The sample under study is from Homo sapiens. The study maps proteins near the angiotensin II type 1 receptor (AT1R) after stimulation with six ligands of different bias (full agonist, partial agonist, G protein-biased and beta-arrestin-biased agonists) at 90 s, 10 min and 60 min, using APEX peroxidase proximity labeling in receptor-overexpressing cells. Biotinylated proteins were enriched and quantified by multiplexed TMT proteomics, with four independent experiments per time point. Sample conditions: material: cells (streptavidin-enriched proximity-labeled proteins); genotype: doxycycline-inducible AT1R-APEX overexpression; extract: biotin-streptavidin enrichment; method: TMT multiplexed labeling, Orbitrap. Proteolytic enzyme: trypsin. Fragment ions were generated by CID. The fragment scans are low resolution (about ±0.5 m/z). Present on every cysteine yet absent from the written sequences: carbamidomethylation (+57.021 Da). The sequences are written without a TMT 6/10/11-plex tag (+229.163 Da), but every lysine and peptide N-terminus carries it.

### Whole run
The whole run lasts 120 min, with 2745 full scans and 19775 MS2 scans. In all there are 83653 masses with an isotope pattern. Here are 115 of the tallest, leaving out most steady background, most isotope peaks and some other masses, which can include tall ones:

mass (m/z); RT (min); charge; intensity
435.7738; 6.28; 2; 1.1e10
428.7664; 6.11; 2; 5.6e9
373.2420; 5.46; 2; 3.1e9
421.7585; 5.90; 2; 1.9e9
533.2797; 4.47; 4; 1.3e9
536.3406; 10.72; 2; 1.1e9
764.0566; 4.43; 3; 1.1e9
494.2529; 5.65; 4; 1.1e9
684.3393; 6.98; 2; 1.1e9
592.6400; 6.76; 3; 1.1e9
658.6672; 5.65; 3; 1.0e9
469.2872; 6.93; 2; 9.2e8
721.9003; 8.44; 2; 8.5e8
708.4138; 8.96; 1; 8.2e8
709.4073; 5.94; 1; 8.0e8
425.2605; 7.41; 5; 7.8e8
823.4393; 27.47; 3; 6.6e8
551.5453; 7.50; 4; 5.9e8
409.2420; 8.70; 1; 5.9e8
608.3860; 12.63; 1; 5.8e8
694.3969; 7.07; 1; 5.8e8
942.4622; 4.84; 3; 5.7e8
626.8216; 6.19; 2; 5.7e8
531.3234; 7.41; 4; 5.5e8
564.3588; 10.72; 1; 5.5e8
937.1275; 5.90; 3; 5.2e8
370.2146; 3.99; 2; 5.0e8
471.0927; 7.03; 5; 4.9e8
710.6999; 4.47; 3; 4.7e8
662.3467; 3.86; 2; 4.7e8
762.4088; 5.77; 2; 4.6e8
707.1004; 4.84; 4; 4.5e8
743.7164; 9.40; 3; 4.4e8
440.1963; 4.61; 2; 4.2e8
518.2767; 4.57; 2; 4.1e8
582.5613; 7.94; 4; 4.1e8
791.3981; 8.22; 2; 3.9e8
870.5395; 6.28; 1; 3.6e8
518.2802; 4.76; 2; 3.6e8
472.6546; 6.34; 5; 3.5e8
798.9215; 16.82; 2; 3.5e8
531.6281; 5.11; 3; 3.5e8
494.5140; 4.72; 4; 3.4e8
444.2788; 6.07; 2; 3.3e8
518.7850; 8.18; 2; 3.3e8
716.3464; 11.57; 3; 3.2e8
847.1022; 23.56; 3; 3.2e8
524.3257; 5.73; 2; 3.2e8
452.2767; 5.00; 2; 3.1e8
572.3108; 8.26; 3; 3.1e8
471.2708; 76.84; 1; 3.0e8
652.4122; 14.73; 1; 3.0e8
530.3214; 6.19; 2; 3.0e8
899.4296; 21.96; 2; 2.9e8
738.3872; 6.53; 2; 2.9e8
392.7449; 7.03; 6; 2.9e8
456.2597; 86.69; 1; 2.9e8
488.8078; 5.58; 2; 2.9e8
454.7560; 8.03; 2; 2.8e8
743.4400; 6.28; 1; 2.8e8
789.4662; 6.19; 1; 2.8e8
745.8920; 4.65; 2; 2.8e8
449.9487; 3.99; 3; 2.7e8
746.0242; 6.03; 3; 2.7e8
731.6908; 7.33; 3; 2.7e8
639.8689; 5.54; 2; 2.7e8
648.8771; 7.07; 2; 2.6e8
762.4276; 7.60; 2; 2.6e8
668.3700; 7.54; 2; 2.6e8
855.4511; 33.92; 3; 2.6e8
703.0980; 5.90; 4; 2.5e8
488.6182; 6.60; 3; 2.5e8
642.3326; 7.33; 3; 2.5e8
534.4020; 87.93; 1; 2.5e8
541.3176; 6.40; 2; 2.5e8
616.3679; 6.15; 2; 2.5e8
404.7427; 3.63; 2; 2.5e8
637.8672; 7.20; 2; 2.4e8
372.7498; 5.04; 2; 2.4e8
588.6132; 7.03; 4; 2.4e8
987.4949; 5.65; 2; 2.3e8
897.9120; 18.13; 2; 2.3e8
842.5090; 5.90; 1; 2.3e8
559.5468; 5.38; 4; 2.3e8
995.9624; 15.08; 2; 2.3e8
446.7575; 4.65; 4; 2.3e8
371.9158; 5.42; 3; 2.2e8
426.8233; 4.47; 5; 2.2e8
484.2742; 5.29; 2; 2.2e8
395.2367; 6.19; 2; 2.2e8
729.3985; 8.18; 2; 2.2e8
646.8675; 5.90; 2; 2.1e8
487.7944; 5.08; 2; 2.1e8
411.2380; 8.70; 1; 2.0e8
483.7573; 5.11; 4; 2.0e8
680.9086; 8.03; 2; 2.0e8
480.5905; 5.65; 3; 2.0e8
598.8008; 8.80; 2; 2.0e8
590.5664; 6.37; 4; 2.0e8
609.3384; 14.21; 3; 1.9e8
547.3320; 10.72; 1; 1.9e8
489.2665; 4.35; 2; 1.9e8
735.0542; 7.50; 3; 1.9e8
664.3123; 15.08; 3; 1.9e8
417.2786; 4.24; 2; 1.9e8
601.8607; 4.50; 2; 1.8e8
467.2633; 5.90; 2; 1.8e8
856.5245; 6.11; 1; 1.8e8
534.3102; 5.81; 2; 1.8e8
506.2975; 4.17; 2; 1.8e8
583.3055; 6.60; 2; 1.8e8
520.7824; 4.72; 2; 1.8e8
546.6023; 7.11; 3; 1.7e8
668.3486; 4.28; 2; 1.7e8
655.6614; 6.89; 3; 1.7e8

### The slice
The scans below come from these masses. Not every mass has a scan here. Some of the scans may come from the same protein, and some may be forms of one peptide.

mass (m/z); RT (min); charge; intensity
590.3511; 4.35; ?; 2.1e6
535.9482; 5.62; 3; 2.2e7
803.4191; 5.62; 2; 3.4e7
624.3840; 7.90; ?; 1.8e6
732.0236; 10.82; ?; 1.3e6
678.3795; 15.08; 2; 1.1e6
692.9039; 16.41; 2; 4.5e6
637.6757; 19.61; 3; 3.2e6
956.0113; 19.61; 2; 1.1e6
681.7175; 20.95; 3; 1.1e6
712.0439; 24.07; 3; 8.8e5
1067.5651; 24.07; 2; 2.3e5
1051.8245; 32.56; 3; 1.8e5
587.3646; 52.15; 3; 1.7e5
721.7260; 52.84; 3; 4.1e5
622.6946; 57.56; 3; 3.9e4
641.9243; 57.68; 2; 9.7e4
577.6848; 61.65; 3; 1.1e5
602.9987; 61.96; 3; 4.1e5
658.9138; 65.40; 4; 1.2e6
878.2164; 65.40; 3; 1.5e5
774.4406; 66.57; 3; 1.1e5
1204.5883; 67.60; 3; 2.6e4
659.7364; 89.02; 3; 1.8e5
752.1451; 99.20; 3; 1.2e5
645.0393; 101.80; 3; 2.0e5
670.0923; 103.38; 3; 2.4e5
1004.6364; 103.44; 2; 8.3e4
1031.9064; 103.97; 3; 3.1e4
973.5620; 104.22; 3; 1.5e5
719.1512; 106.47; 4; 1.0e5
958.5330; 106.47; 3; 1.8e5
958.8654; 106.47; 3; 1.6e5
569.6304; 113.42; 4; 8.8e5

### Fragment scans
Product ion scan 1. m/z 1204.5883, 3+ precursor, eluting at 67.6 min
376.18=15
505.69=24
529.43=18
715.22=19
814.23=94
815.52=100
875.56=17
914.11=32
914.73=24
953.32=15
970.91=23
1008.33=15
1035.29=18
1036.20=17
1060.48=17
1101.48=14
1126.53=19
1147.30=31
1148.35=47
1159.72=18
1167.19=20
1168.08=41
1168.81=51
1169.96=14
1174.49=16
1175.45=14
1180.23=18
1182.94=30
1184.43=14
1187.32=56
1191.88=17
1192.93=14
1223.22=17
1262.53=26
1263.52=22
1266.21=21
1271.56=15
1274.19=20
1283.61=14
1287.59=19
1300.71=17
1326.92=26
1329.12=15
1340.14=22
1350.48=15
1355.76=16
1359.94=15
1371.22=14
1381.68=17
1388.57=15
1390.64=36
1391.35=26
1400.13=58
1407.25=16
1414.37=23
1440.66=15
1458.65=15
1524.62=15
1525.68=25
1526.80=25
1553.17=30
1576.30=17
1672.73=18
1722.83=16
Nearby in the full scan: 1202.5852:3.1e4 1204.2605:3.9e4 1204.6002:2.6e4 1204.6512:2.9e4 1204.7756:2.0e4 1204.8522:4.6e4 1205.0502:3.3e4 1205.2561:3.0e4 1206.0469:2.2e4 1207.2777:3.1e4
Top hit: DIEQVPQQPTYVQALFDFDPQ(+0.98)EDGELGFR (prob. 65%)
Protein: Growth factor receptor-bound protein 2 (GRB2, P62993), if the peptide is right
Fragment ions:
| m/z | ion |
|---|---|
| 1148.35 | y10 |
| 1525.68 | y13 |
| 1672.73 | y14 |
| 1174.49 | y20²⁺ |
| 1223.22 | y21²⁺ |
| 1287.59 | y22²⁺ |
| 1400.13 | y24²⁺ |
| 715.22 | b4 |
| 814.23 | b5 |
| 914.11 | b14²⁺ |
| 970.91 | b15²⁺ |
| 1101.48 | b17²⁺ |
| 1390.64 | y24-H2O²⁺ |
| 1035.29 | b16-H2O²⁺ |
| 1458.65 | b23-H2O²⁺ |
| 1526.80 | y13 isotope |

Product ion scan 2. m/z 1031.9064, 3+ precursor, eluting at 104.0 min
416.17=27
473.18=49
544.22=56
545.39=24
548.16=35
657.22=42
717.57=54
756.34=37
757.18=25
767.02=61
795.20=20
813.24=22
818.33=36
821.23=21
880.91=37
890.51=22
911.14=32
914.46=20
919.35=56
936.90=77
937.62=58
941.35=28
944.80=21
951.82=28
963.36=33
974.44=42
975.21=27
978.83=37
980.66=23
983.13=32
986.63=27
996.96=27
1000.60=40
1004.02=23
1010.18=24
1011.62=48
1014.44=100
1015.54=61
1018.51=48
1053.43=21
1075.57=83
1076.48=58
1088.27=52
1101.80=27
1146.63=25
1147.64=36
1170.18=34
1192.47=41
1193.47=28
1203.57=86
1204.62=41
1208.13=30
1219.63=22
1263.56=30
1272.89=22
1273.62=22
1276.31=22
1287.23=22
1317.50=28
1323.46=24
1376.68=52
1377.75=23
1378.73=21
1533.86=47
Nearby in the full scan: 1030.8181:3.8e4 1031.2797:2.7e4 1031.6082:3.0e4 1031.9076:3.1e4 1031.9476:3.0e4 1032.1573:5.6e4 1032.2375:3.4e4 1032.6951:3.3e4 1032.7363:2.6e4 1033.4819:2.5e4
Top hit: CLNTFDLVALGVGSTLGAGVYVLAGAVAR (prob. 99%)
Protein: High affinity cationic amino acid transporter 1 (SLC7A1, P30825)
Fragment ions:
| m/z | ion |
|---|---|
| 416.17 | y4 |
| 473.18 | y5 |
| 544.22 | y6 |
| 657.22 | y7 |
| 756.34 | y8 |
| 919.35 | y9 |
| 1018.51 | y10 |
| 1075.57 | y11 |
| 1146.63 | y12 |
| 1203.57 | y13 |
| 951.82 | y21²⁺ |
| 1192.47 | b8 |
| 1263.56 | b9 |
| 1376.68 | b10 |
| 974.44 | b17²⁺ |
| 1010.18 | b18²⁺ |
| 1088.27 | b20²⁺ |
| 1219.63 | b22²⁺ |
| 1287.23 | y27-H2O²⁺ |
| 963.36 | b6-NH3 |
| 936.90 | b16-H2O²⁺ |
| 545.39 | y6 isotope |
| 1076.48 | y11 isotope |
| 1193.47 | b8 isotope |
| 1204.62 | y13 isotope |
| 1377.75 | b10 isotope |

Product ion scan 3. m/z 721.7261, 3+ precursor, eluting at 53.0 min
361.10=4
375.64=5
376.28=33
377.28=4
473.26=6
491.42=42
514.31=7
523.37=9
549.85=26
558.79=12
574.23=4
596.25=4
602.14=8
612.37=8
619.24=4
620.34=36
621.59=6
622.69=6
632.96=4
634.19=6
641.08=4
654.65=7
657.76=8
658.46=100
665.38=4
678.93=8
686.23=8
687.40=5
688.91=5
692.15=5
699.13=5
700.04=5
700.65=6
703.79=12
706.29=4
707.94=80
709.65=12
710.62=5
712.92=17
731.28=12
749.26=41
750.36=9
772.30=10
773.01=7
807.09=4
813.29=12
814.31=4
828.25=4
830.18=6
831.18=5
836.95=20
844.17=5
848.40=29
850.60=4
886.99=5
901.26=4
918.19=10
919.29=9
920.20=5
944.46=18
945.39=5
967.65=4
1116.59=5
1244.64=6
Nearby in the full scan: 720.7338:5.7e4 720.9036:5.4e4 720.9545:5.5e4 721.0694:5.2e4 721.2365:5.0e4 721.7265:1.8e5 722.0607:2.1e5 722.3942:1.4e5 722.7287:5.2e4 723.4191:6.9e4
Top hit: IEEVLMTAQAVEEDK (prob. 99%)
Protein: Rho guanine nucleotide exchange factor 12 (ARHGEF12, Q9NZN5)
Fragment ions:
| m/z | ion |
|---|---|
| 376.28 | y1 |
| 491.42 | y2 |
| 620.34 | y3 |
| 749.26 | y4 |
| 848.40 | y5 |
| 813.29 | b5 |
| 944.46 | b6 |
| 523.37 | b7²⁺ |
| 1116.59 | b8 |
| 558.79 | b8²⁺ |
| 1244.64 | b9 |
| 658.46 | b10²⁺ |
| 707.94 | b11²⁺ |
| 772.30 | b12²⁺ |
| 836.95 | b13²⁺ |
| 473.26 | y2-H2O |
| 731.28 | y4-H2O |
| 549.85 | b8-H2O²⁺ |
| 602.14 | y3-H2O or y9-NH3²⁺ |
| 377.28 | y1 isotope |
| 750.36 | y4 isotope |
| 814.31 | b5 isotope |
| 945.39 | b6 isotope |

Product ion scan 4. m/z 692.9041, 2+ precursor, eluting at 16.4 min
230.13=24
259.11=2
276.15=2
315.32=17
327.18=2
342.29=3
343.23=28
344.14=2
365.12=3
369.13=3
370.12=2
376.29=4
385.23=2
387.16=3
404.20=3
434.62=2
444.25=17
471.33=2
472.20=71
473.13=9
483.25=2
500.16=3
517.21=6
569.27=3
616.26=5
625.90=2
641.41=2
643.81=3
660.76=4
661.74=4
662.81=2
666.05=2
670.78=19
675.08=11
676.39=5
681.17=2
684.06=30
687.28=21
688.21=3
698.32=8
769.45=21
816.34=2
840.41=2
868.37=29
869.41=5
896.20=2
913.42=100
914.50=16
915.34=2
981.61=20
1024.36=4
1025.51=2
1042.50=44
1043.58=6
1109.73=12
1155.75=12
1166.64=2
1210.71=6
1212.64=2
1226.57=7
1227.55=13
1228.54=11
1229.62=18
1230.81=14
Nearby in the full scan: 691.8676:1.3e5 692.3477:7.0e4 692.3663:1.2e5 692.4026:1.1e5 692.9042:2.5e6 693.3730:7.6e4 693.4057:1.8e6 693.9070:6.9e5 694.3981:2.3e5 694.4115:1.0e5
Top hit: IEPEAVLQTR (prob. 99%)
Protein: Band 4.1-like protein 1 (EPB41L1, Q9H4G0)
Fragment ions:
| m/z | ion |
|---|---|
| 276.15 | y2 |
| 404.20 | y3 |
| 517.21 | y4 |
| 616.26 | y5 |
| 687.28 | y6 |
| 816.34 | y7 |
| 913.42 | y8 |
| 1042.50 | y9 |
| 343.23 | b1 |
| 472.20 | b2 |
| 569.27 | b3 |
| 698.32 | b4 |
| 769.45 | b5 |
| 868.37 | b6 |
| 981.61 | b7 |
| 1109.73 | b8 |
| 1210.71 | b9 |
| 259.11 | y2-NH3 |
| 387.16 | y3-NH3 |
| 500.16 | y4-NH3 |
| 1024.36 | y9-H2O |
| 315.32 | a1 |
| 444.25 | a2 |
| 840.41 | a6 |
| 684.06 | parent-H2O²⁺ |
| 473.13 | b2 isotope |
| 688.21 | y6 isotope |
| 869.41 | b6 isotope |
| 914.50 | y8 isotope |
| 1043.58 | y9 isotope |

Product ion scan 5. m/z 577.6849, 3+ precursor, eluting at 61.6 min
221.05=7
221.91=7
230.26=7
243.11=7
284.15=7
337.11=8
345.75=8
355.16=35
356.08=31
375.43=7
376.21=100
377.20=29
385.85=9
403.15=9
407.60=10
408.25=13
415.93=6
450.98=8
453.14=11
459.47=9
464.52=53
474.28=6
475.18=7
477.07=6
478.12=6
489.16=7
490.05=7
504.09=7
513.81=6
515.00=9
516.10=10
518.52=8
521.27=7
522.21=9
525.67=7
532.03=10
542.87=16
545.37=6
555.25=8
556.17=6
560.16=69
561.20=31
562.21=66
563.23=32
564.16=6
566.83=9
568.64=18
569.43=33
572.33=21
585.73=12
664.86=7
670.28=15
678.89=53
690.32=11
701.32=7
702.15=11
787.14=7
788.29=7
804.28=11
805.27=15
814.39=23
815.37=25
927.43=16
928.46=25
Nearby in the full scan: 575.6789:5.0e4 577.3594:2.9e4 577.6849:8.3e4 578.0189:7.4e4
Top hit: MLVQLINQWK (prob. 99%)
Protein: Protein furry homolog-like (FRYL, O94915)
Fragment ions:
| m/z | ion |
|---|---|
| 376.21 | y1 |
| 562.21 | y2 |
| 690.32 | y3 |
| 345.75 | y3²⁺ |
| 804.28 | y4 |
| 459.47 | y5²⁺ |
| 516.10 | y6²⁺ |
| 474.28 | b2 |
| 701.32 | b4 |
| 814.39 | b5 |
| 408.25 | b5²⁺ |
| 927.43 | b6 |
| 464.52 | b6²⁺ |
| 521.27 | b7²⁺ |
| 585.73 | b8²⁺ |
| 555.25 | b3-H2O |
| 377.20 | y1 isotope |
| 563.23 | y2 isotope |

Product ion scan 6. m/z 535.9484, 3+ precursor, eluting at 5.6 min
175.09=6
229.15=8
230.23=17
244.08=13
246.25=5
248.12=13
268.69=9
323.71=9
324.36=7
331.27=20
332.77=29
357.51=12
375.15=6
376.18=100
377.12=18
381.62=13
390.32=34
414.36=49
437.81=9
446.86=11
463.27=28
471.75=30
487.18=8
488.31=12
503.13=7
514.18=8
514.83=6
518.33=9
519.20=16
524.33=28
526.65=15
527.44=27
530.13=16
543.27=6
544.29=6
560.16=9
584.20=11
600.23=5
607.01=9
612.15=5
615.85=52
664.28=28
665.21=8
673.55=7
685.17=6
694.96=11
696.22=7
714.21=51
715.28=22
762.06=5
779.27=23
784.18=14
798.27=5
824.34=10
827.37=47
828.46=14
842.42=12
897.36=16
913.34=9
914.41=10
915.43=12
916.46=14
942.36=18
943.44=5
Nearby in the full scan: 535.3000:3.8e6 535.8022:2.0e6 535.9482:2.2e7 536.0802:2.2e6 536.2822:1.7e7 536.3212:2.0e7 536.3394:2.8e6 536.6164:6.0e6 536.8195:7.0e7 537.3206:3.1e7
Top hit: TPDGNLDQCK (prob. 99%)
Protein: High affinity cationic amino acid transporter 1 (SLC7A1, P30825)
Fragment ions:
| m/z | ion |
|---|---|
| 376.18 | y1 |
| 268.69 | y2²⁺ |
| 664.28 | y3 |
| 332.77 | y3²⁺ |
| 779.27 | y4 |
| 390.32 | y4²⁺ |
| 446.86 | y5²⁺ |
| 331.27 | b1 |
| 543.27 | b3 |
| 600.23 | b4 |
| 714.21 | b5 |
| 357.51 | b5²⁺ |
| 827.37 | b6 |
| 414.36 | b6²⁺ |
| 942.36 | b7 |
| 471.75 | b7²⁺ |
| 615.85 | b9²⁺ |
| 519.20 | y2-NH3 |
| 437.81 | y5-H2O²⁺ |
| 696.22 | b5-H2O |
| 526.65 | b8-H2O²⁺ |
| 530.13 | parent-H2O³⁺ |
| 377.12 | y1 isotope |
| 665.21 | y3 isotope |
| 715.28 | b5 isotope |
| 828.46 | b6 isotope |
| 943.44 | b7 isotope |

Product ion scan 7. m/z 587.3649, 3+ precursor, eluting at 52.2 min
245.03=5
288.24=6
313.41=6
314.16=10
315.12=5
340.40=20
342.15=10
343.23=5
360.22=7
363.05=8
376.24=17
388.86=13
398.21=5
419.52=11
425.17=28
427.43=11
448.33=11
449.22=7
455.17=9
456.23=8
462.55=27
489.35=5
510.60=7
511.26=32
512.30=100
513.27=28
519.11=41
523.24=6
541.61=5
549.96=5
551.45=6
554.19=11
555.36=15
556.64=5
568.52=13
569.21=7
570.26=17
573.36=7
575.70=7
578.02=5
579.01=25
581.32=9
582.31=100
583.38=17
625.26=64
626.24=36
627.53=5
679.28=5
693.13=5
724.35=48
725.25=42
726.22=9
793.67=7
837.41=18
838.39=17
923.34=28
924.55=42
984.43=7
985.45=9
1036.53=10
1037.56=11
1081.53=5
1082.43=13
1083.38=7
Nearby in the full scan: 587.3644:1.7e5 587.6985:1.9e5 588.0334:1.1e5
Top hit: PALAPPFIVISHLR (prob. 99%)
Protein: Transient receptor potential cation channel subfamily M member 4 (TRPM4, Q8TD43)
Fragment ions:
| m/z | ion |
|---|---|
| 288.24 | y2 |
| 425.17 | y3 |
| 512.30 | y4 |
| 625.26 | y5 |
| 724.35 | y6 |
| 837.41 | y7 |
| 419.52 | y7²⁺ |
| 984.43 | y8 |
| 1081.53 | y9 |
| 455.17 | y12³⁺ |
| 398.21 | b2 |
| 511.26 | b3 |
| 582.31 | b4 |
| 679.28 | b5 |
| 388.86 | b6²⁺ |
| 923.34 | b7 |
| 462.55 | b7²⁺ |
| 1036.53 | b8 |
| 519.11 | b8²⁺ |
| 568.52 | b9²⁺ |
| 513.27 | y4 isotope |
| 583.38 | b4 isotope |

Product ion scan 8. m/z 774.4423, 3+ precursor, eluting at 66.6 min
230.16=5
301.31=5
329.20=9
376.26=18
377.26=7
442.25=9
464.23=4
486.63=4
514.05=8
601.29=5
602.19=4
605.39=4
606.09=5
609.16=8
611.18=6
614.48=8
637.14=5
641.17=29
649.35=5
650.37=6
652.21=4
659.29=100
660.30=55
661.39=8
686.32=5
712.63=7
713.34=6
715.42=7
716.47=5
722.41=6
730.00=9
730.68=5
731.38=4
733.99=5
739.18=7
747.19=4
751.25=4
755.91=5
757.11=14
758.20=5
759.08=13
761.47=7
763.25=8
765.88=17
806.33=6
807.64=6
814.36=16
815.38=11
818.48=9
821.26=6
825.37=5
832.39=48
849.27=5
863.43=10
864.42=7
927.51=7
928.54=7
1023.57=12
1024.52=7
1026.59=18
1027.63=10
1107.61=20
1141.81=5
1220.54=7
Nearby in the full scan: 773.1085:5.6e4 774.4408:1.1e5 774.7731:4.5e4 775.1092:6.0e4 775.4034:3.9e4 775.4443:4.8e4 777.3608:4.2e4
Top hit: GLTTLVLVNSACGFPWK (prob. 99%)
Protein: Constitutive coactivator of peroxisome proliferator-activated receptor gamma (FAM120B, Q96EK7)
Fragment ions:
| m/z | ion |
|---|---|
| 376.26 | y1 |
| 659.29 | y3 |
| 806.33 | y4 |
| 863.43 | y5 |
| 1023.57 | y6 |
| 715.42 | b5 |
| 814.36 | b6 |
| 927.51 | b7 |
| 1026.59 | b8 |
| 614.48 | b10²⁺ |
| 730.00 | b12²⁺ |
| 832.39 | b14²⁺ |
| 377.26 | y1 isotope |
| 660.30 | y3 isotope |
| 1024.52 | y6 isotope |
| 1027.63 | b8 isotope |

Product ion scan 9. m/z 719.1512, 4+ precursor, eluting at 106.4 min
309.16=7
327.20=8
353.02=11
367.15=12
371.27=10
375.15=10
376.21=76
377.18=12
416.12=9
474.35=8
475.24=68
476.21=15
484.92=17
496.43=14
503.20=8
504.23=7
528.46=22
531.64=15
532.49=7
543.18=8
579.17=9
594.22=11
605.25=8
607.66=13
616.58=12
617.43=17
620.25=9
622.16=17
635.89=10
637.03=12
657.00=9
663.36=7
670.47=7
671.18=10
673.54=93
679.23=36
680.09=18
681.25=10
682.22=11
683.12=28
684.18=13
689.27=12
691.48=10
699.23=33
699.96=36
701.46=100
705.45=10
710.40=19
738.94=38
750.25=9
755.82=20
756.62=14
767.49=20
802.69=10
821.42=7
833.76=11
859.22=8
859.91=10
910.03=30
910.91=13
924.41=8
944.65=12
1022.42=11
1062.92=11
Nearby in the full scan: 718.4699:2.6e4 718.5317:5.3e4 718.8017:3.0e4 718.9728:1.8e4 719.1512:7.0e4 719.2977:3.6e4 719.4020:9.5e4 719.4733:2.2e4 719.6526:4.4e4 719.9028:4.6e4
Top hit: VYNGAADAASTLLGAITSFAAGFVK (prob. 99%)
Protein: Reduced folate transporter (SLC19A1, P41440)
Fragment ions:
| m/z | ion |
|---|---|
| 376.21 | y1 |
| 475.24 | y2 |
| 622.16 | y3 |
| 679.23 | y4 |
| 750.25 | y5 |
| 821.42 | y6 |
| 484.92 | y7²⁺ |
| 699.23 | y12²⁺ |
| 755.82 | y13²⁺ |
| 663.36 | b4 |
| 682.22 | b12²⁺ |
| 738.94 | b13²⁺ |
| 767.49 | b14²⁺ |
| 859.22 | b16²⁺ |
| 910.03 | b17²⁺ |
| 605.25 | y3-NH3 |
| 474.35 | b2-H2O |
| 673.54 | b12-H2O²⁺ |
| 377.18 | y1 isotope |
| 476.21 | y2 isotope |
| 680.09 | y4 isotope |

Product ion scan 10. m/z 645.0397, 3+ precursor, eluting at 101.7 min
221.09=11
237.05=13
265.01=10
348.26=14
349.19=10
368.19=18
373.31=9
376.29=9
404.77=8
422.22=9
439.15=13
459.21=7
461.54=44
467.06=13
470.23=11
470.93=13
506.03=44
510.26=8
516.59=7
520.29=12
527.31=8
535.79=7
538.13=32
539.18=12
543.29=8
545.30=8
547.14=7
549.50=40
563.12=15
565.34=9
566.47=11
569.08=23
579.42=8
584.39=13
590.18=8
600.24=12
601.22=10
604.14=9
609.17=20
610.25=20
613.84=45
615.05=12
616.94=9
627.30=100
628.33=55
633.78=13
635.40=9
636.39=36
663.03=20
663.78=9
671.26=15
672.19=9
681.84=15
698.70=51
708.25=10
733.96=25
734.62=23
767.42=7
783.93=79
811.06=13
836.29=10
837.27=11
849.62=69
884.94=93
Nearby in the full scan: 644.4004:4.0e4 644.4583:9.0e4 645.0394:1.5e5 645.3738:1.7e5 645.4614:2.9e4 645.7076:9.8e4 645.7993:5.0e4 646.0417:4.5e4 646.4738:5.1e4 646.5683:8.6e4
Top hit: TPIIATLASGAVAAVMAF (prob. 90%)
Protein: High affinity cationic amino acid transporter 1 (SLC7A1, P30825)
Fragment ions:
| m/z | ion |
|---|---|
| 237.05 | y2 |
| 368.19 | y3 |
| 467.06 | y4 |
| 538.13 | y5 |
| 609.17 | y6 |
| 708.25 | y7 |
| 836.29 | y9 |
| 549.50 | b9²⁺ |
| 613.84 | b11²⁺ |
| 663.03 | b12²⁺ |
| 698.70 | b13²⁺ |
| 733.96 | b14²⁺ |
| 783.93 | b15²⁺ |
| 884.94 | b17²⁺ |
| 636.39 | b4-H2O |
| 539.18 | y5 isotope |

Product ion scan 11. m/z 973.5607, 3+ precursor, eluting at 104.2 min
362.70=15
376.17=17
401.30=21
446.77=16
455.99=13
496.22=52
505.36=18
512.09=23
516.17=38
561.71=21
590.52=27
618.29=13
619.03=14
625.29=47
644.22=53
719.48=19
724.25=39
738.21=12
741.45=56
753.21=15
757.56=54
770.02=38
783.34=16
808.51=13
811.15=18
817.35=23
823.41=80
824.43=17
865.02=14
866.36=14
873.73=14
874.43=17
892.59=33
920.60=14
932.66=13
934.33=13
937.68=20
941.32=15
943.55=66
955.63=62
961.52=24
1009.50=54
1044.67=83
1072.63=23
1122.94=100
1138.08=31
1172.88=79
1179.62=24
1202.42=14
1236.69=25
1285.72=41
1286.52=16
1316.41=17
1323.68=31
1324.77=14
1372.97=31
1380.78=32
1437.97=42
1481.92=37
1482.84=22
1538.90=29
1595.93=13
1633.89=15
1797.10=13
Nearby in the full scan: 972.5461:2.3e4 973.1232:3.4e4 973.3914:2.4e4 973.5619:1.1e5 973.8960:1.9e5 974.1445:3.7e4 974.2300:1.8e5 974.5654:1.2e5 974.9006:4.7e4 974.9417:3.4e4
Top hit: APNLVVSVLGGSGGPVLQTWLQDLLR (prob. 99%)
Protein: Transient receptor potential cation channel subfamily M member 4 (TRPM4, Q8TD43)
Fragment ions:
| m/z | ion |
|---|---|
| 401.30 | y3 |
| 516.17 | y4 |
| 644.22 | y5 |
| 757.56 | y6 |
| 943.55 | y7 |
| 1044.67 | y8 |
| 1172.88 | y9 |
| 1285.72 | y10 |
| 1481.92 | y12 |
| 741.45 | y12²⁺ |
| 1538.90 | y13 |
| 770.02 | y13²⁺ |
| 1595.93 | y14 |
| 1797.10 | y17 |
| 955.63 | y18²⁺ |
| 512.09 | b3 |
| 625.29 | b4 |
| 724.25 | b5 |
| 823.41 | b6 |
| 455.99 | b7²⁺ |
| 1009.50 | b8 |
| 505.36 | b8²⁺ |
| 1122.94 | b9 |
| 1179.62 | b10 |
| 590.52 | b10²⁺ |
| 1236.69 | b11 |
| 619.03 | b11²⁺ |
| 1323.68 | b12 |
| 1380.78 | b13 |
| 1437.97 | b14 |
| 719.48 | b14²⁺ |
| 1633.89 | b16 |
| 817.35 | b16²⁺ |
| 874.43 | b17²⁺ |
| 1138.08 | b21²⁺ |
| 1202.42 | b22²⁺ |
| 1316.41 | b24²⁺ |
| 1372.97 | b25²⁺ |
| 892.59 | b7-H2O |
| 808.51 | b16-H2O²⁺ |
| 865.02 | b17-H2O²⁺ |
| 1072.63 | b20-H2O²⁺ |
| 824.43 | b6 isotope |
| 1286.52 | y10 isotope |
| 1324.77 | b12 isotope |
| 1482.84 | y12 isotope |

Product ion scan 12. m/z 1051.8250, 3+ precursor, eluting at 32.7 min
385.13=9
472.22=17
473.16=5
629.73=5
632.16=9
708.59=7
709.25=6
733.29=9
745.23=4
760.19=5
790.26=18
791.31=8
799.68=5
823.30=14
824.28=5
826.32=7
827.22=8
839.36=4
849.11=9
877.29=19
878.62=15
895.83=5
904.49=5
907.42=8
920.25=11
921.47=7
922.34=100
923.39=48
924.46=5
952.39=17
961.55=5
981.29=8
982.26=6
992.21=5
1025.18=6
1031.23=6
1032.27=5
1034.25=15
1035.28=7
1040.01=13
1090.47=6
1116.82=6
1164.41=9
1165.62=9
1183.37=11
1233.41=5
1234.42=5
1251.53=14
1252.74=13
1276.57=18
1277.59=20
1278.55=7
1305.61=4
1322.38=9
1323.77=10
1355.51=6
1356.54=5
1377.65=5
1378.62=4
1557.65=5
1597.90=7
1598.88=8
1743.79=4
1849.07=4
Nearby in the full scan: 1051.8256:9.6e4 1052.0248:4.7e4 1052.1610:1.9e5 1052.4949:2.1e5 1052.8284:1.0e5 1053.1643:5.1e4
Top hit: YSDVEVPASVTGYSFASDGDSGTCSPLR (prob. 99%)
Protein: Alpha-adducin (ADD1, P35611)
Fragment ions:
| m/z | ion |
|---|---|
| 385.13 | y3 |
| 472.22 | y4 |
| 632.16 | y5 |
| 733.29 | y6 |
| 790.26 | y7 |
| 877.29 | y8 |
| 992.21 | y9 |
| 1164.41 | y11 |
| 1251.53 | y12 |
| 1322.38 | y13 |
| 823.30 | b5 |
| 922.34 | b6 |
| 1090.47 | b8 |
| 1276.57 | b10 |
| 1377.65 | b11 |
| 952.39 | b16²⁺ |
| 1233.41 | y12-H2O |
| 907.42 | b15-H2O²⁺ |
| 473.16 | y4 isotope |
| 791.31 | y7 isotope |
| 824.28 | b5 isotope |
| 923.39 | b6 isotope |
| 1378.62 | b11 isotope |

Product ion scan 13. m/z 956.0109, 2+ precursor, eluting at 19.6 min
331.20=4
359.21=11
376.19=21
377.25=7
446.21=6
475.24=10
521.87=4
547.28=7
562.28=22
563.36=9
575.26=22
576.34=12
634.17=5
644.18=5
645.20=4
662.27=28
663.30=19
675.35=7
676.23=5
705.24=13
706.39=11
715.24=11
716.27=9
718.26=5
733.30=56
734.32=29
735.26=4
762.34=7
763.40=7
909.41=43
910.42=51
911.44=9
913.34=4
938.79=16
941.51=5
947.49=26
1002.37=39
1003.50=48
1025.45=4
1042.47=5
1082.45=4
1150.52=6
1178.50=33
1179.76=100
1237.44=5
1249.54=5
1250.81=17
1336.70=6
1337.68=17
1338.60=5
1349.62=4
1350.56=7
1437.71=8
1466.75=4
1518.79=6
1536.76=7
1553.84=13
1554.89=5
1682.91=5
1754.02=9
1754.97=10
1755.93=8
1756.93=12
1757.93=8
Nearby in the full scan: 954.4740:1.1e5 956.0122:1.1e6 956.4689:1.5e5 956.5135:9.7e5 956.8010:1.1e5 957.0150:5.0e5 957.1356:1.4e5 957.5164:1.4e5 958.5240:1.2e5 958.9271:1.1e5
Top hit: ESESAPGDFSLSVK (prob. 99%)
Protein: Growth factor receptor-bound protein 2 (GRB2, P62993)
Fragment ions:
| m/z | ion |
|---|---|
| 376.19 | y1 |
| 475.24 | y2 |
| 562.28 | y3 |
| 675.35 | y4 |
| 762.34 | y5 |
| 909.41 | y6 |
| 1178.50 | y9 |
| 1249.54 | y10 |
| 1336.70 | y11 |
| 446.21 | b2 |
| 575.26 | b3 |
| 662.27 | b4 |
| 733.30 | b5 |
| 1002.37 | b8 |
| 1349.62 | b11 |
| 644.18 | b4-H2O |
| 715.24 | b5-H2O |
| 331.20 | a1 |
| 547.28 | a3 |
| 634.17 | a4 |
| 705.24 | a5 |
| 359.21 | b1 or y1-NH3 |
| 377.25 | y1 isotope |
| 563.36 | y3 isotope |
| 734.32 | b5 isotope |

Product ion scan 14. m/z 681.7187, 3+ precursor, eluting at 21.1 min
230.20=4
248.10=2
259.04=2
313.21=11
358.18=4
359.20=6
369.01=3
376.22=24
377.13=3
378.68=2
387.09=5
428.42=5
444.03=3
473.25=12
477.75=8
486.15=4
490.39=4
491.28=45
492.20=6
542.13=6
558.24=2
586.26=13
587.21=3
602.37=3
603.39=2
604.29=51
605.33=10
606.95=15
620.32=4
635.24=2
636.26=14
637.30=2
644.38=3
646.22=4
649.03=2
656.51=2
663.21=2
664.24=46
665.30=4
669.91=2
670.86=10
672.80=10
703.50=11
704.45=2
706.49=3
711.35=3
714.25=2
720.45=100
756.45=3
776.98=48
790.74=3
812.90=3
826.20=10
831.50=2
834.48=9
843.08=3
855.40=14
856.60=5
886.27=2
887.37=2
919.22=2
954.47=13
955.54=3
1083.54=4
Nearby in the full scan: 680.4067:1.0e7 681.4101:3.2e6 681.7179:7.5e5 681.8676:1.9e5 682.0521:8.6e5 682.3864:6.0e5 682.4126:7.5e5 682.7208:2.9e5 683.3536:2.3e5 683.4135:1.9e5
Top hit: EPTQAVVEEQVLDK (prob. 99%)
Protein: Band 4.1-like protein 2 (EPB41L2, O43491)
Fragment ions:
| m/z | ion |
|---|---|
| 376.22 | y1 |
| 491.28 | y2 |
| 604.29 | y3 |
| 703.50 | y4 |
| 831.50 | y5 |
| 644.38 | y9²⁺ |
| 843.08 | y13²⁺ |
| 756.45 | b5 |
| 855.40 | b6 |
| 954.47 | b7 |
| 477.75 | b7²⁺ |
| 1083.54 | b8 |
| 606.95 | b9²⁺ |
| 720.45 | b11²⁺ |
| 776.98 | b12²⁺ |
| 358.18 | y1-H2O |
| 473.25 | y2-H2O |
| 711.35 | b11-H2O²⁺ |
| 670.86 | b10²⁺ or y10-H2O²⁺ |
| 377.13 | y1 isotope |
| 492.20 | y2 isotope |
| 605.33 | y3 isotope |
| 704.45 | y4 isotope |
| 955.54 | b7 isotope |

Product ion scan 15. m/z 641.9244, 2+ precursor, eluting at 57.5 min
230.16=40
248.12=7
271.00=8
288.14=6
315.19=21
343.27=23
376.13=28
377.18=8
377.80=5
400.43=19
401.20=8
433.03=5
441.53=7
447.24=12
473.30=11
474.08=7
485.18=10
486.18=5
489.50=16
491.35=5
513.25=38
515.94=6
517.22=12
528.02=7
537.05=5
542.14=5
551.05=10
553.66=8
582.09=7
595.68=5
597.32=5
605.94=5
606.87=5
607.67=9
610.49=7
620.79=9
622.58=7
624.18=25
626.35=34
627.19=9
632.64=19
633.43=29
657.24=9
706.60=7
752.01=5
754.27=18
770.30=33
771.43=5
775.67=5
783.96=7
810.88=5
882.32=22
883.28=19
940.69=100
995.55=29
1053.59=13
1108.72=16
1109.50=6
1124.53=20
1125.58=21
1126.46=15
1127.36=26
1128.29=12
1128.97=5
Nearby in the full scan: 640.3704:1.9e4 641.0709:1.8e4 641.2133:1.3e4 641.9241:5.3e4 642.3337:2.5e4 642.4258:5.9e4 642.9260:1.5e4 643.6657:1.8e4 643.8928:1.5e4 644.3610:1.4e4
Top hit: IGILQQLLR (prob. 99%)
Protein: Tastin (TROAP, Q12815)
Fragment ions:
| m/z | ion |
|---|---|
| 288.14 | y2 |
| 657.24 | y5 |
| 770.30 | y6 |
| 940.69 | y8 |
| 343.27 | b1 |
| 400.43 | b2 |
| 513.25 | b3 |
| 626.35 | b4 |
| 754.27 | b5 |
| 882.32 | b6 |
| 995.55 | b7 |
| 1108.72 | b8 |
| 271.00 | y2-NH3 |
| 315.19 | a1 |
| 485.18 | a3 |
| 632.64 | parent-H2O²⁺ |
| 627.19 | b4 isotope |
| 771.43 | y6 isotope |

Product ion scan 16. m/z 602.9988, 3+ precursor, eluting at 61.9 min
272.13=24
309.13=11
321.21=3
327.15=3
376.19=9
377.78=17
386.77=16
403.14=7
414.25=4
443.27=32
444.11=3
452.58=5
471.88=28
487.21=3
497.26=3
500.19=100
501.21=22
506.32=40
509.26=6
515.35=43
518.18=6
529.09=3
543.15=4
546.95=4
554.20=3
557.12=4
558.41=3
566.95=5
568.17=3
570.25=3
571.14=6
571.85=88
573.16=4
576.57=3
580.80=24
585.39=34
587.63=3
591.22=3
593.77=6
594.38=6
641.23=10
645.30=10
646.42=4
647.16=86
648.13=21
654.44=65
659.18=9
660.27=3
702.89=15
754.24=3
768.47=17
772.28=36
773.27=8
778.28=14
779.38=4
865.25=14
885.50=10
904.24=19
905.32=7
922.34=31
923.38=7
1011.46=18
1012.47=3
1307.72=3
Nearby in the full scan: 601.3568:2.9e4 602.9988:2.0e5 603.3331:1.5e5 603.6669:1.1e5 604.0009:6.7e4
Top hit: ALSASLLGSMFPMPR (prob. 99%)
Protein: High affinity cationic amino acid transporter 1 (SLC7A1, P30825)
Fragment ions:
| m/z | ion |
|---|---|
| 272.13 | y2 |
| 403.14 | y3 |
| 500.19 | y4 |
| 647.16 | y5 |
| 778.28 | y6 |
| 865.25 | y7 |
| 922.34 | y8 |
| 518.18 | y9²⁺ |
| 414.25 | b2 |
| 659.18 | b5 |
| 772.28 | b6 |
| 386.77 | b6²⁺ |
| 885.50 | b7 |
| 443.27 | b7²⁺ |
| 471.88 | b8²⁺ |
| 515.35 | b9²⁺ |
| 580.80 | b10²⁺ |
| 1307.72 | b11 |
| 654.44 | b11²⁺ |
| 702.89 | b12²⁺ |
| 768.47 | b13²⁺ |
| 452.58 | y8-H2O²⁺ |
| 509.26 | y9-H2O²⁺ |
| 554.20 | b4-H2O |
| 641.23 | b5-H2O |
| 1011.46 | b9-H2O |
| 506.32 | b9-H2O²⁺ |
| 571.85 | b10-H2O²⁺ |
| 648.13 | y5 isotope |
| 660.27 | b5 isotope |
| 773.27 | b6 isotope |
| 779.38 | y6 isotope |
| 923.38 | y8 isotope |
| 1012.47 | b9-H2O isotope |

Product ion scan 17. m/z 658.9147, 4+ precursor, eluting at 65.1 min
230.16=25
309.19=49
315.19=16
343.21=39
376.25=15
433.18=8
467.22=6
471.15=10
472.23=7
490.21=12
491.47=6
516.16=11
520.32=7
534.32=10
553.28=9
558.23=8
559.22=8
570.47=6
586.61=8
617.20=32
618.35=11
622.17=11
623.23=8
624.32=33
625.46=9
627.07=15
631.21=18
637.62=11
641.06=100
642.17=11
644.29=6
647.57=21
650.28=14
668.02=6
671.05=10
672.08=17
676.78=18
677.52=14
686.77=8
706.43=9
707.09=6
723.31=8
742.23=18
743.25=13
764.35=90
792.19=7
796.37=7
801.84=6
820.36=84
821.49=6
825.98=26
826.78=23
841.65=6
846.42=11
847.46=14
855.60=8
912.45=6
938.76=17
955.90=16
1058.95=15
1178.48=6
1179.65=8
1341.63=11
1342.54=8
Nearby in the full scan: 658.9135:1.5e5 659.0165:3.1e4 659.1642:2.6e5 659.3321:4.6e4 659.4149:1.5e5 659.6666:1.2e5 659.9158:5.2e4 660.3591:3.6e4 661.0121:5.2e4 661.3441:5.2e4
Top hit: LPLAVSLKPPFLRPELLDR (prob. 99%)
Protein: Palmitoyltransferase ZDHHC8 (ZDHHC8, Q9ULC8)
Fragment ions:
| m/z | ion |
|---|---|
| 516.16 | y4 |
| 742.23 | y6 |
| 676.78 | y11²⁺ |
| 855.60 | y12²⁺ |
| 912.45 | y13²⁺ |
| 955.90 | y14²⁺ |
| 637.62 | y14³⁺ |
| 764.35 | y18³⁺ |
| 343.21 | b1 |
| 553.28 | b3 |
| 624.32 | b4 |
| 723.31 | b5 |
| 641.06 | b8²⁺ |
| 631.21 | b13³⁺ |
| 1058.95 | b15²⁺ |
| 820.36 | b18³⁺ |
| 668.02 | y11-H2O²⁺ |
| 846.42 | y12-H2O²⁺ |
| 315.19 | a1 |
| 706.43 | b15³⁺ or b5-NH3 |
| 625.46 | b4 isotope |

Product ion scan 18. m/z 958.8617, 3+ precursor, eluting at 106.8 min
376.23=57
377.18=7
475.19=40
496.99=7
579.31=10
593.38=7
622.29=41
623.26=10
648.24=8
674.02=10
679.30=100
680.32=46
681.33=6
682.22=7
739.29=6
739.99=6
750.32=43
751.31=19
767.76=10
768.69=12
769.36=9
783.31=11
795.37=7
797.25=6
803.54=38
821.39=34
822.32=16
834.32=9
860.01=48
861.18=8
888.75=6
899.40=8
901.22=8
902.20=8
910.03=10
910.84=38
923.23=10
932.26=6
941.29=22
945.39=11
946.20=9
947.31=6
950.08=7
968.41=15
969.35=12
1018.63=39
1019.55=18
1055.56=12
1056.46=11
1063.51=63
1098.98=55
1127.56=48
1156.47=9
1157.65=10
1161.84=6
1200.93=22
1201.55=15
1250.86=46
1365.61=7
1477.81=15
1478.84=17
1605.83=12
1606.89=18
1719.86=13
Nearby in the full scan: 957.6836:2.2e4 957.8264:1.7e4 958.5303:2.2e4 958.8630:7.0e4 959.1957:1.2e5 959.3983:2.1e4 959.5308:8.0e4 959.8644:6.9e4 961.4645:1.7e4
Relative to scan 9, the neutral mass is about 0.99 Da heavier. The peaks in common include that scan's b13²⁺, b14²⁺, y1, y2, y3, y4, y5 and y6.
Top hit: VYN(+0.98)GAADAASTLLGAITSFAAGFVK (prob. 80%)
Protein: Reduced folate transporter (SLC19A1, P41440), if the peptide is right
Fragment ions:
| m/z | ion |
|---|---|
| 376.23 | y1 |
| 475.19 | y2 |
| 622.29 | y3 |
| 679.30 | y4 |
| 750.32 | y5 |
| 821.39 | y6 |
| 968.41 | y7 |
| 1055.56 | y8 |
| 1156.47 | y9 |
| 1477.81 | b13 |
| 739.29 | b13²⁺ |
| 767.76 | b14²⁺ |
| 803.54 | b15²⁺ |
| 860.01 | b16²⁺ |
| 910.84 | b17²⁺ |
| 1098.98 | b21²⁺ |
| 1127.56 | b22²⁺ |
| 1200.93 | b23²⁺ |
| 674.02 | b12-H2O²⁺ |
| 1018.63 | b19-H2O²⁺ |
| 579.31 | a3 or y9²⁺ |
| 945.39 | b18-H2O²⁺ or b18-NH3²⁺ |
| 1063.51 | b9 or b20²⁺ |
| 1605.83 | b15 or y14-H2O |
| 377.18 | y1 isotope |
| 623.26 | y3 isotope |
| 680.32 | y4 isotope |
| 751.31 | y5 isotope |
| 822.32 | y6 isotope |
| 1478.84 | b13 isotope |

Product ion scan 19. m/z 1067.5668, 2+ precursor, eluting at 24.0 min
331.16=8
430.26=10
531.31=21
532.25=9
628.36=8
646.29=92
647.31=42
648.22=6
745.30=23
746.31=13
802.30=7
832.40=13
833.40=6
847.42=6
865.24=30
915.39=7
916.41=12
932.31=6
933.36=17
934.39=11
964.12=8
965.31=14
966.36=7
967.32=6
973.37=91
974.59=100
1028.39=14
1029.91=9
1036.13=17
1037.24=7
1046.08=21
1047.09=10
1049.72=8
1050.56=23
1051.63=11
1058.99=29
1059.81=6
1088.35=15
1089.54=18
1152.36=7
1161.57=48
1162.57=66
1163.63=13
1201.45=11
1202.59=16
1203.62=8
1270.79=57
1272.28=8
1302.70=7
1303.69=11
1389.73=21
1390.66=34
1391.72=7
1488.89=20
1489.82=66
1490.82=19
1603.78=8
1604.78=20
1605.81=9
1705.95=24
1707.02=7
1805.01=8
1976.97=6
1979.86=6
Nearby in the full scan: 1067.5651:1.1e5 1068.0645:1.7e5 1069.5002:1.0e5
Top hit: TVTDVSTIDGNAAELVSGR (prob. 99%)
Protein: Isoform 6 of PALM2-AKAP2 fusion protein (PALM2AKAP2, Q9Y2D5-8) (or a close relative)
Fragment ions:
| m/z | ion |
|---|---|
| 916.41 | y9 |
| 973.37 | y10 |
| 1088.35 | y11 |
| 1201.45 | y12 |
| 1302.70 | y13 |
| 1389.73 | y14 |
| 1488.89 | y15 |
| 331.16 | b1 |
| 430.26 | b2 |
| 646.29 | b4 |
| 745.30 | b5 |
| 832.40 | b6 |
| 933.36 | b7 |
| 1161.57 | b9 |
| 628.36 | b4-H2O |
| 915.39 | b7-H2O |
| 1028.39 | b8-H2O |
| 531.31 | y5 or b3 |
| 1603.78 | y16 or b14 |
| 647.31 | b4 isotope |
| 746.31 | b5 isotope |
| 833.40 | b6 isotope |
| 934.39 | b7 isotope |

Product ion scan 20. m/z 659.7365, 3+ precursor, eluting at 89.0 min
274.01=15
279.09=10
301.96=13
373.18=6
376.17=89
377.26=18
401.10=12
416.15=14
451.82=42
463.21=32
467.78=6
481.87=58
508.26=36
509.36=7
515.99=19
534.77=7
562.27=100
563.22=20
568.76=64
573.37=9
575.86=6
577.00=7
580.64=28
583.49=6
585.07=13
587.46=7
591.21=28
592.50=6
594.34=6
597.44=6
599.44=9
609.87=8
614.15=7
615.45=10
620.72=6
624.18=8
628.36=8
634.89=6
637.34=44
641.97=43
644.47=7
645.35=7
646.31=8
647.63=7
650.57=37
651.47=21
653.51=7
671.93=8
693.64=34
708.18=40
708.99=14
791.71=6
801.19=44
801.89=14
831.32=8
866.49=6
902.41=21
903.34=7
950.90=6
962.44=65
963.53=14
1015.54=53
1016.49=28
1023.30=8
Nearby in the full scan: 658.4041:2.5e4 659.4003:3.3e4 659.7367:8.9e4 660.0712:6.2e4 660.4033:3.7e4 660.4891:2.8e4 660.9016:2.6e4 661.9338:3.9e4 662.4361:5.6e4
Top hit: EFLVLALPGFVWK (prob. 90%)
Protein: E3 ubiquitin-protein ligase HECTD3 (HECTD3, Q5T447)
Fragment ions:
| m/z | ion |
|---|---|
| 376.17 | y1 |
| 562.27 | y2 |
| 962.44 | y6 |
| 481.87 | y6²⁺ |
| 831.32 | b5 |
| 416.15 | b5²⁺ |
| 902.41 | b6 |
| 451.82 | b6²⁺ |
| 1015.54 | b7 |
| 508.26 | b7²⁺ |
| 708.18 | b11²⁺ |
| 801.19 | b12²⁺ |
| 591.21 | a3 |
| 377.26 | y1 isotope |
| 563.22 | y2 isotope |
| 903.34 | b6 isotope |
| 963.53 | y6 isotope |
| 1016.49 | b7 isotope |

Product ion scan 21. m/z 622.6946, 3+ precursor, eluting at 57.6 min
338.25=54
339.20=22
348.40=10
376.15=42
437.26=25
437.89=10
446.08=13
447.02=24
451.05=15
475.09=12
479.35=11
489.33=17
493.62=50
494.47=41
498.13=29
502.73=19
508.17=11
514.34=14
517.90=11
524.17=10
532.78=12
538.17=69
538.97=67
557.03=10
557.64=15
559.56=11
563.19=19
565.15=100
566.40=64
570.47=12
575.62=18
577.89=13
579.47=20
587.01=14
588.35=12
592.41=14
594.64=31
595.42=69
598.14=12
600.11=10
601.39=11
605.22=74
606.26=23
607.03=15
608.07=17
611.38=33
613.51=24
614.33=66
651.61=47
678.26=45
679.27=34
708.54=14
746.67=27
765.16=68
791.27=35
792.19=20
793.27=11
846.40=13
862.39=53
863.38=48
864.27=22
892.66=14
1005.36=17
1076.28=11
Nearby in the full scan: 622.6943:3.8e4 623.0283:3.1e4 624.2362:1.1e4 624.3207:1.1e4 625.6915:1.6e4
Top hit: PTFSQTIALLNIYR (prob. 99%)
Protein: Splicing factor U2AF 35 kDa subunit (U2AF1, Q01081)
Fragment ions:
| m/z | ion |
|---|---|
| 338.25 | y2 |
| 451.05 | y3 |
| 565.15 | y4 |
| 678.26 | y5 |
| 791.27 | y6 |
| 862.39 | y7 |
| 502.73 | b7²⁺ |
| 538.17 | b8²⁺ |
| 594.64 | b9²⁺ |
| 651.61 | b10²⁺ |
| 708.54 | b11²⁺ |
| 765.16 | b12²⁺ |
| 846.40 | b13²⁺ |
| 493.62 | b7-H2O²⁺ |
| 792.19 | y6 isotope |

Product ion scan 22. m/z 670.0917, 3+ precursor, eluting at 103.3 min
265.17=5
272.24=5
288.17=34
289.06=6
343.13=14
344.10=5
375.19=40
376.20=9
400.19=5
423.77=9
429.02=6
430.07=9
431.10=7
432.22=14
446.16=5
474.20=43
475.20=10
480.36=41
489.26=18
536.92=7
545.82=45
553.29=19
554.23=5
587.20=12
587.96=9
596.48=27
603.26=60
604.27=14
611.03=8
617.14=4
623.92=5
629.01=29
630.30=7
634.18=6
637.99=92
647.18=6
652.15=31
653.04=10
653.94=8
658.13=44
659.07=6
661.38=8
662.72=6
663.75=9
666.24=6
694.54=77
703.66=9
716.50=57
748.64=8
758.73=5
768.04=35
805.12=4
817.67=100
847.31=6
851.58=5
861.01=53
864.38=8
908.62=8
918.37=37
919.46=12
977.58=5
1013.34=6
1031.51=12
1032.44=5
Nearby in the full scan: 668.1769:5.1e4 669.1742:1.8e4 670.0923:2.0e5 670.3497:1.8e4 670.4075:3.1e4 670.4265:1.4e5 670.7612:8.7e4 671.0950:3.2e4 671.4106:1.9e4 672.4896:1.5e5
Top hit: LPILPTLLTTLEVSLR (prob. 99%)
Protein: Nucleoporin NUP188 (NUP188, Q5SRE5)
Fragment ions:
| m/z | ion |
|---|---|
| 288.17 | y2 |
| 375.19 | y3 |
| 474.20 | y4 |
| 603.26 | y5 |
| 716.50 | y6 |
| 918.37 | y8 |
| 1031.51 | y9 |
| 343.13 | b1 |
| 553.29 | b3 |
| 864.38 | b6 |
| 977.58 | b7 |
| 489.26 | b7²⁺ |
| 545.82 | b8²⁺ |
| 596.48 | b9²⁺ |
| 703.66 | b11²⁺ |
| 768.04 | b12²⁺ |
| 817.67 | b13²⁺ |
| 861.01 | b14²⁺ |
| 536.92 | b8-H2O²⁺ |
| 637.99 | b10-H2O²⁺ |
| 694.54 | b11-H2O²⁺ |
| 908.62 | b15-H2O²⁺ |
| 376.20 | y3 isotope |
| 475.20 | y4 isotope |
| 554.23 | b3 isotope |
| 604.27 | y5 isotope |
| 919.46 | y8 isotope |
| 1032.44 | y9 isotope |

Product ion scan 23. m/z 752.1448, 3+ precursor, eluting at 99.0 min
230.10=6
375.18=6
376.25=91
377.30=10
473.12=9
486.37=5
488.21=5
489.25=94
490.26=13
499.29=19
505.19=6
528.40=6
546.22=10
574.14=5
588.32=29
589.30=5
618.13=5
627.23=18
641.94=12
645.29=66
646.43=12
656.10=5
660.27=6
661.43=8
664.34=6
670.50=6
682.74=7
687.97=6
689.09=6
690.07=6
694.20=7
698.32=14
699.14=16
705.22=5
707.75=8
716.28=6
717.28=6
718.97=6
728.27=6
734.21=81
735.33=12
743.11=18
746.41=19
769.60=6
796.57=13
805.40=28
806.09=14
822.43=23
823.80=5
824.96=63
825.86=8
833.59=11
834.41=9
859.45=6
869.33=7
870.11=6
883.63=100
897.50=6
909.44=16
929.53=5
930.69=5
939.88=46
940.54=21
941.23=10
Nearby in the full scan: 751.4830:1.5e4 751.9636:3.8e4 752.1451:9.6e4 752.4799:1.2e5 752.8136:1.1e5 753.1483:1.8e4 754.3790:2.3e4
Top hit: VGLPLLSPEFLLTGVLK (prob. 99%)
Protein: Mediator of DNA damage checkpoint protein 1 (MDC1, Q14676)
Fragment ions:
| m/z | ion |
|---|---|
| 376.25 | y1 |
| 489.25 | y2 |
| 588.32 | y3 |
| 645.29 | y4 |
| 746.41 | y5 |
| 859.45 | y6 |
| 499.29 | b3 |
| 822.43 | b6 |
| 909.44 | b7 |
| 641.94 | b10²⁺ |
| 698.32 | b11²⁺ |
| 805.40 | b13²⁺ |
| 883.63 | b15²⁺ |
| 939.88 | b16²⁺ |
| 796.57 | b13-H2O²⁺ |
| 824.96 | b14-H2O²⁺ |
| 377.30 | y1 isotope |
| 490.26 | y2 isotope |
| 589.30 | y3 isotope |
| 646.43 | y4 isotope |

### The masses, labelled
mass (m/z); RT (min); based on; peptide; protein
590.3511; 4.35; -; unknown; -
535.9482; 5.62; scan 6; TPDGNLDQCK; SLC7A1
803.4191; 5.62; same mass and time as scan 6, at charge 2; TPDGNLDQCK; SLC7A1
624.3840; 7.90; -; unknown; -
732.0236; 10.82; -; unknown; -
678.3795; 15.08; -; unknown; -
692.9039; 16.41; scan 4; IEPEAVLQTR; EPB41L1
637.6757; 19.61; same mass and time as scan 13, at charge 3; ESESAPGDFSLSVK; GRB2
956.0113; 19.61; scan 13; ESESAPGDFSLSVK; GRB2
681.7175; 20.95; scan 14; EPTQAVVEEQVLDK; EPB41L2
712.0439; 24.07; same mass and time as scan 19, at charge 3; TVTDVSTIDGNAAELVSGR; PALM2AKAP2 (or a close relative)
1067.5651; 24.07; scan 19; TVTDVSTIDGNAAELVSGR; PALM2AKAP2 (or a close relative)
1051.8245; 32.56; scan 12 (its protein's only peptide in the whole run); YSDVEVPASVTGYSFASDGDSGTCSPLR; ADD1 (rests on one peptide)
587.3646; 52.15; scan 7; PALAPPFIVISHLR; TRPM4
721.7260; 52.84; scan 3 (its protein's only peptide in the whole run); IEEVLMTAQAVEEDK; ARHGEF12 (rests on one peptide)
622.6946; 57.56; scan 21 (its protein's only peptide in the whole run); PTFSQTIALLNIYR; U2AF1 (rests on one peptide)
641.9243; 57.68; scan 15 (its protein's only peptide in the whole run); IGILQQLLR; TROAP (rests on one peptide)
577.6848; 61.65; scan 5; MLVQLINQWK; FRYL
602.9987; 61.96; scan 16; ALSASLLGSMFPMPR; SLC7A1
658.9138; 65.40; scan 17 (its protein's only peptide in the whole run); LPLAVSLKPPFLRPELLDR; ZDHHC8 (rests on one peptide)
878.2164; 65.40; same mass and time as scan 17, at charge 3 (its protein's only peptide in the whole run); LPLAVSLKPPFLRPELLDR; ZDHHC8 (rests on one peptide)
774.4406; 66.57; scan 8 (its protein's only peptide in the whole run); GLTTLVLVNSACGFPWK; FAM120B (rests on one peptide)
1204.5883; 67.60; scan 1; DIEQVPQQPTYVQALFDFDPQ(+0.98)EDGELGFR (uncertain); GRB2, if the peptide is right
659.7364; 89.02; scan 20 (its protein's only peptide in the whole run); EFLVLALPGFVWK; HECTD3 (rests on one peptide)
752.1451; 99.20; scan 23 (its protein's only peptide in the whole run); VGLPLLSPEFLLTGVLK; MDC1 (rests on one peptide)
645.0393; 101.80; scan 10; TPIIATLASGAVAAVMAF; SLC7A1
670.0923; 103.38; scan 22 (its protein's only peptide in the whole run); LPILPTLLTTLEVSLR; NUP188 (rests on one peptide)
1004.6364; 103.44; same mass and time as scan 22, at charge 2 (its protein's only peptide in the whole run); LPILPTLLTTLEVSLR; NUP188 (rests on one peptide)
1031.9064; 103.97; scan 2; CLNTFDLVALGVGSTLGAGVYVLAGAVAR; SLC7A1
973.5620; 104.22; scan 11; APNLVVSVLGGSGGPVLQTWLQDLLR; TRPM4
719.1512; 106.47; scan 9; VYNGAADAASTLLGAITSFAAGFVK; SLC19A1
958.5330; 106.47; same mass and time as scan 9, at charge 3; VYNGAADAASTLLGAITSFAAGFVK; SLC19A1
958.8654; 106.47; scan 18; VYN(+0.98)GAADAASTLLGAITSFAAGFVK (uncertain); SLC19A1, if the peptide is right
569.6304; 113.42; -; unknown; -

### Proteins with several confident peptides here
- Scans 2, 6, 10 and 16: 4 peptides of High affinity cationic amino acid transporter 1 (SLC7A1, P30825). These scans cover residues 31-59, 346-360, 384-401 and 620-629 of its 629 residues.
- Scans 7 and 11: 2 peptides of Transient receptor potential cation channel subfamily M member 4 (TRPM4, Q8TD43). These scans cover residues 114-139 and 1073-1086 of its 1214 residues.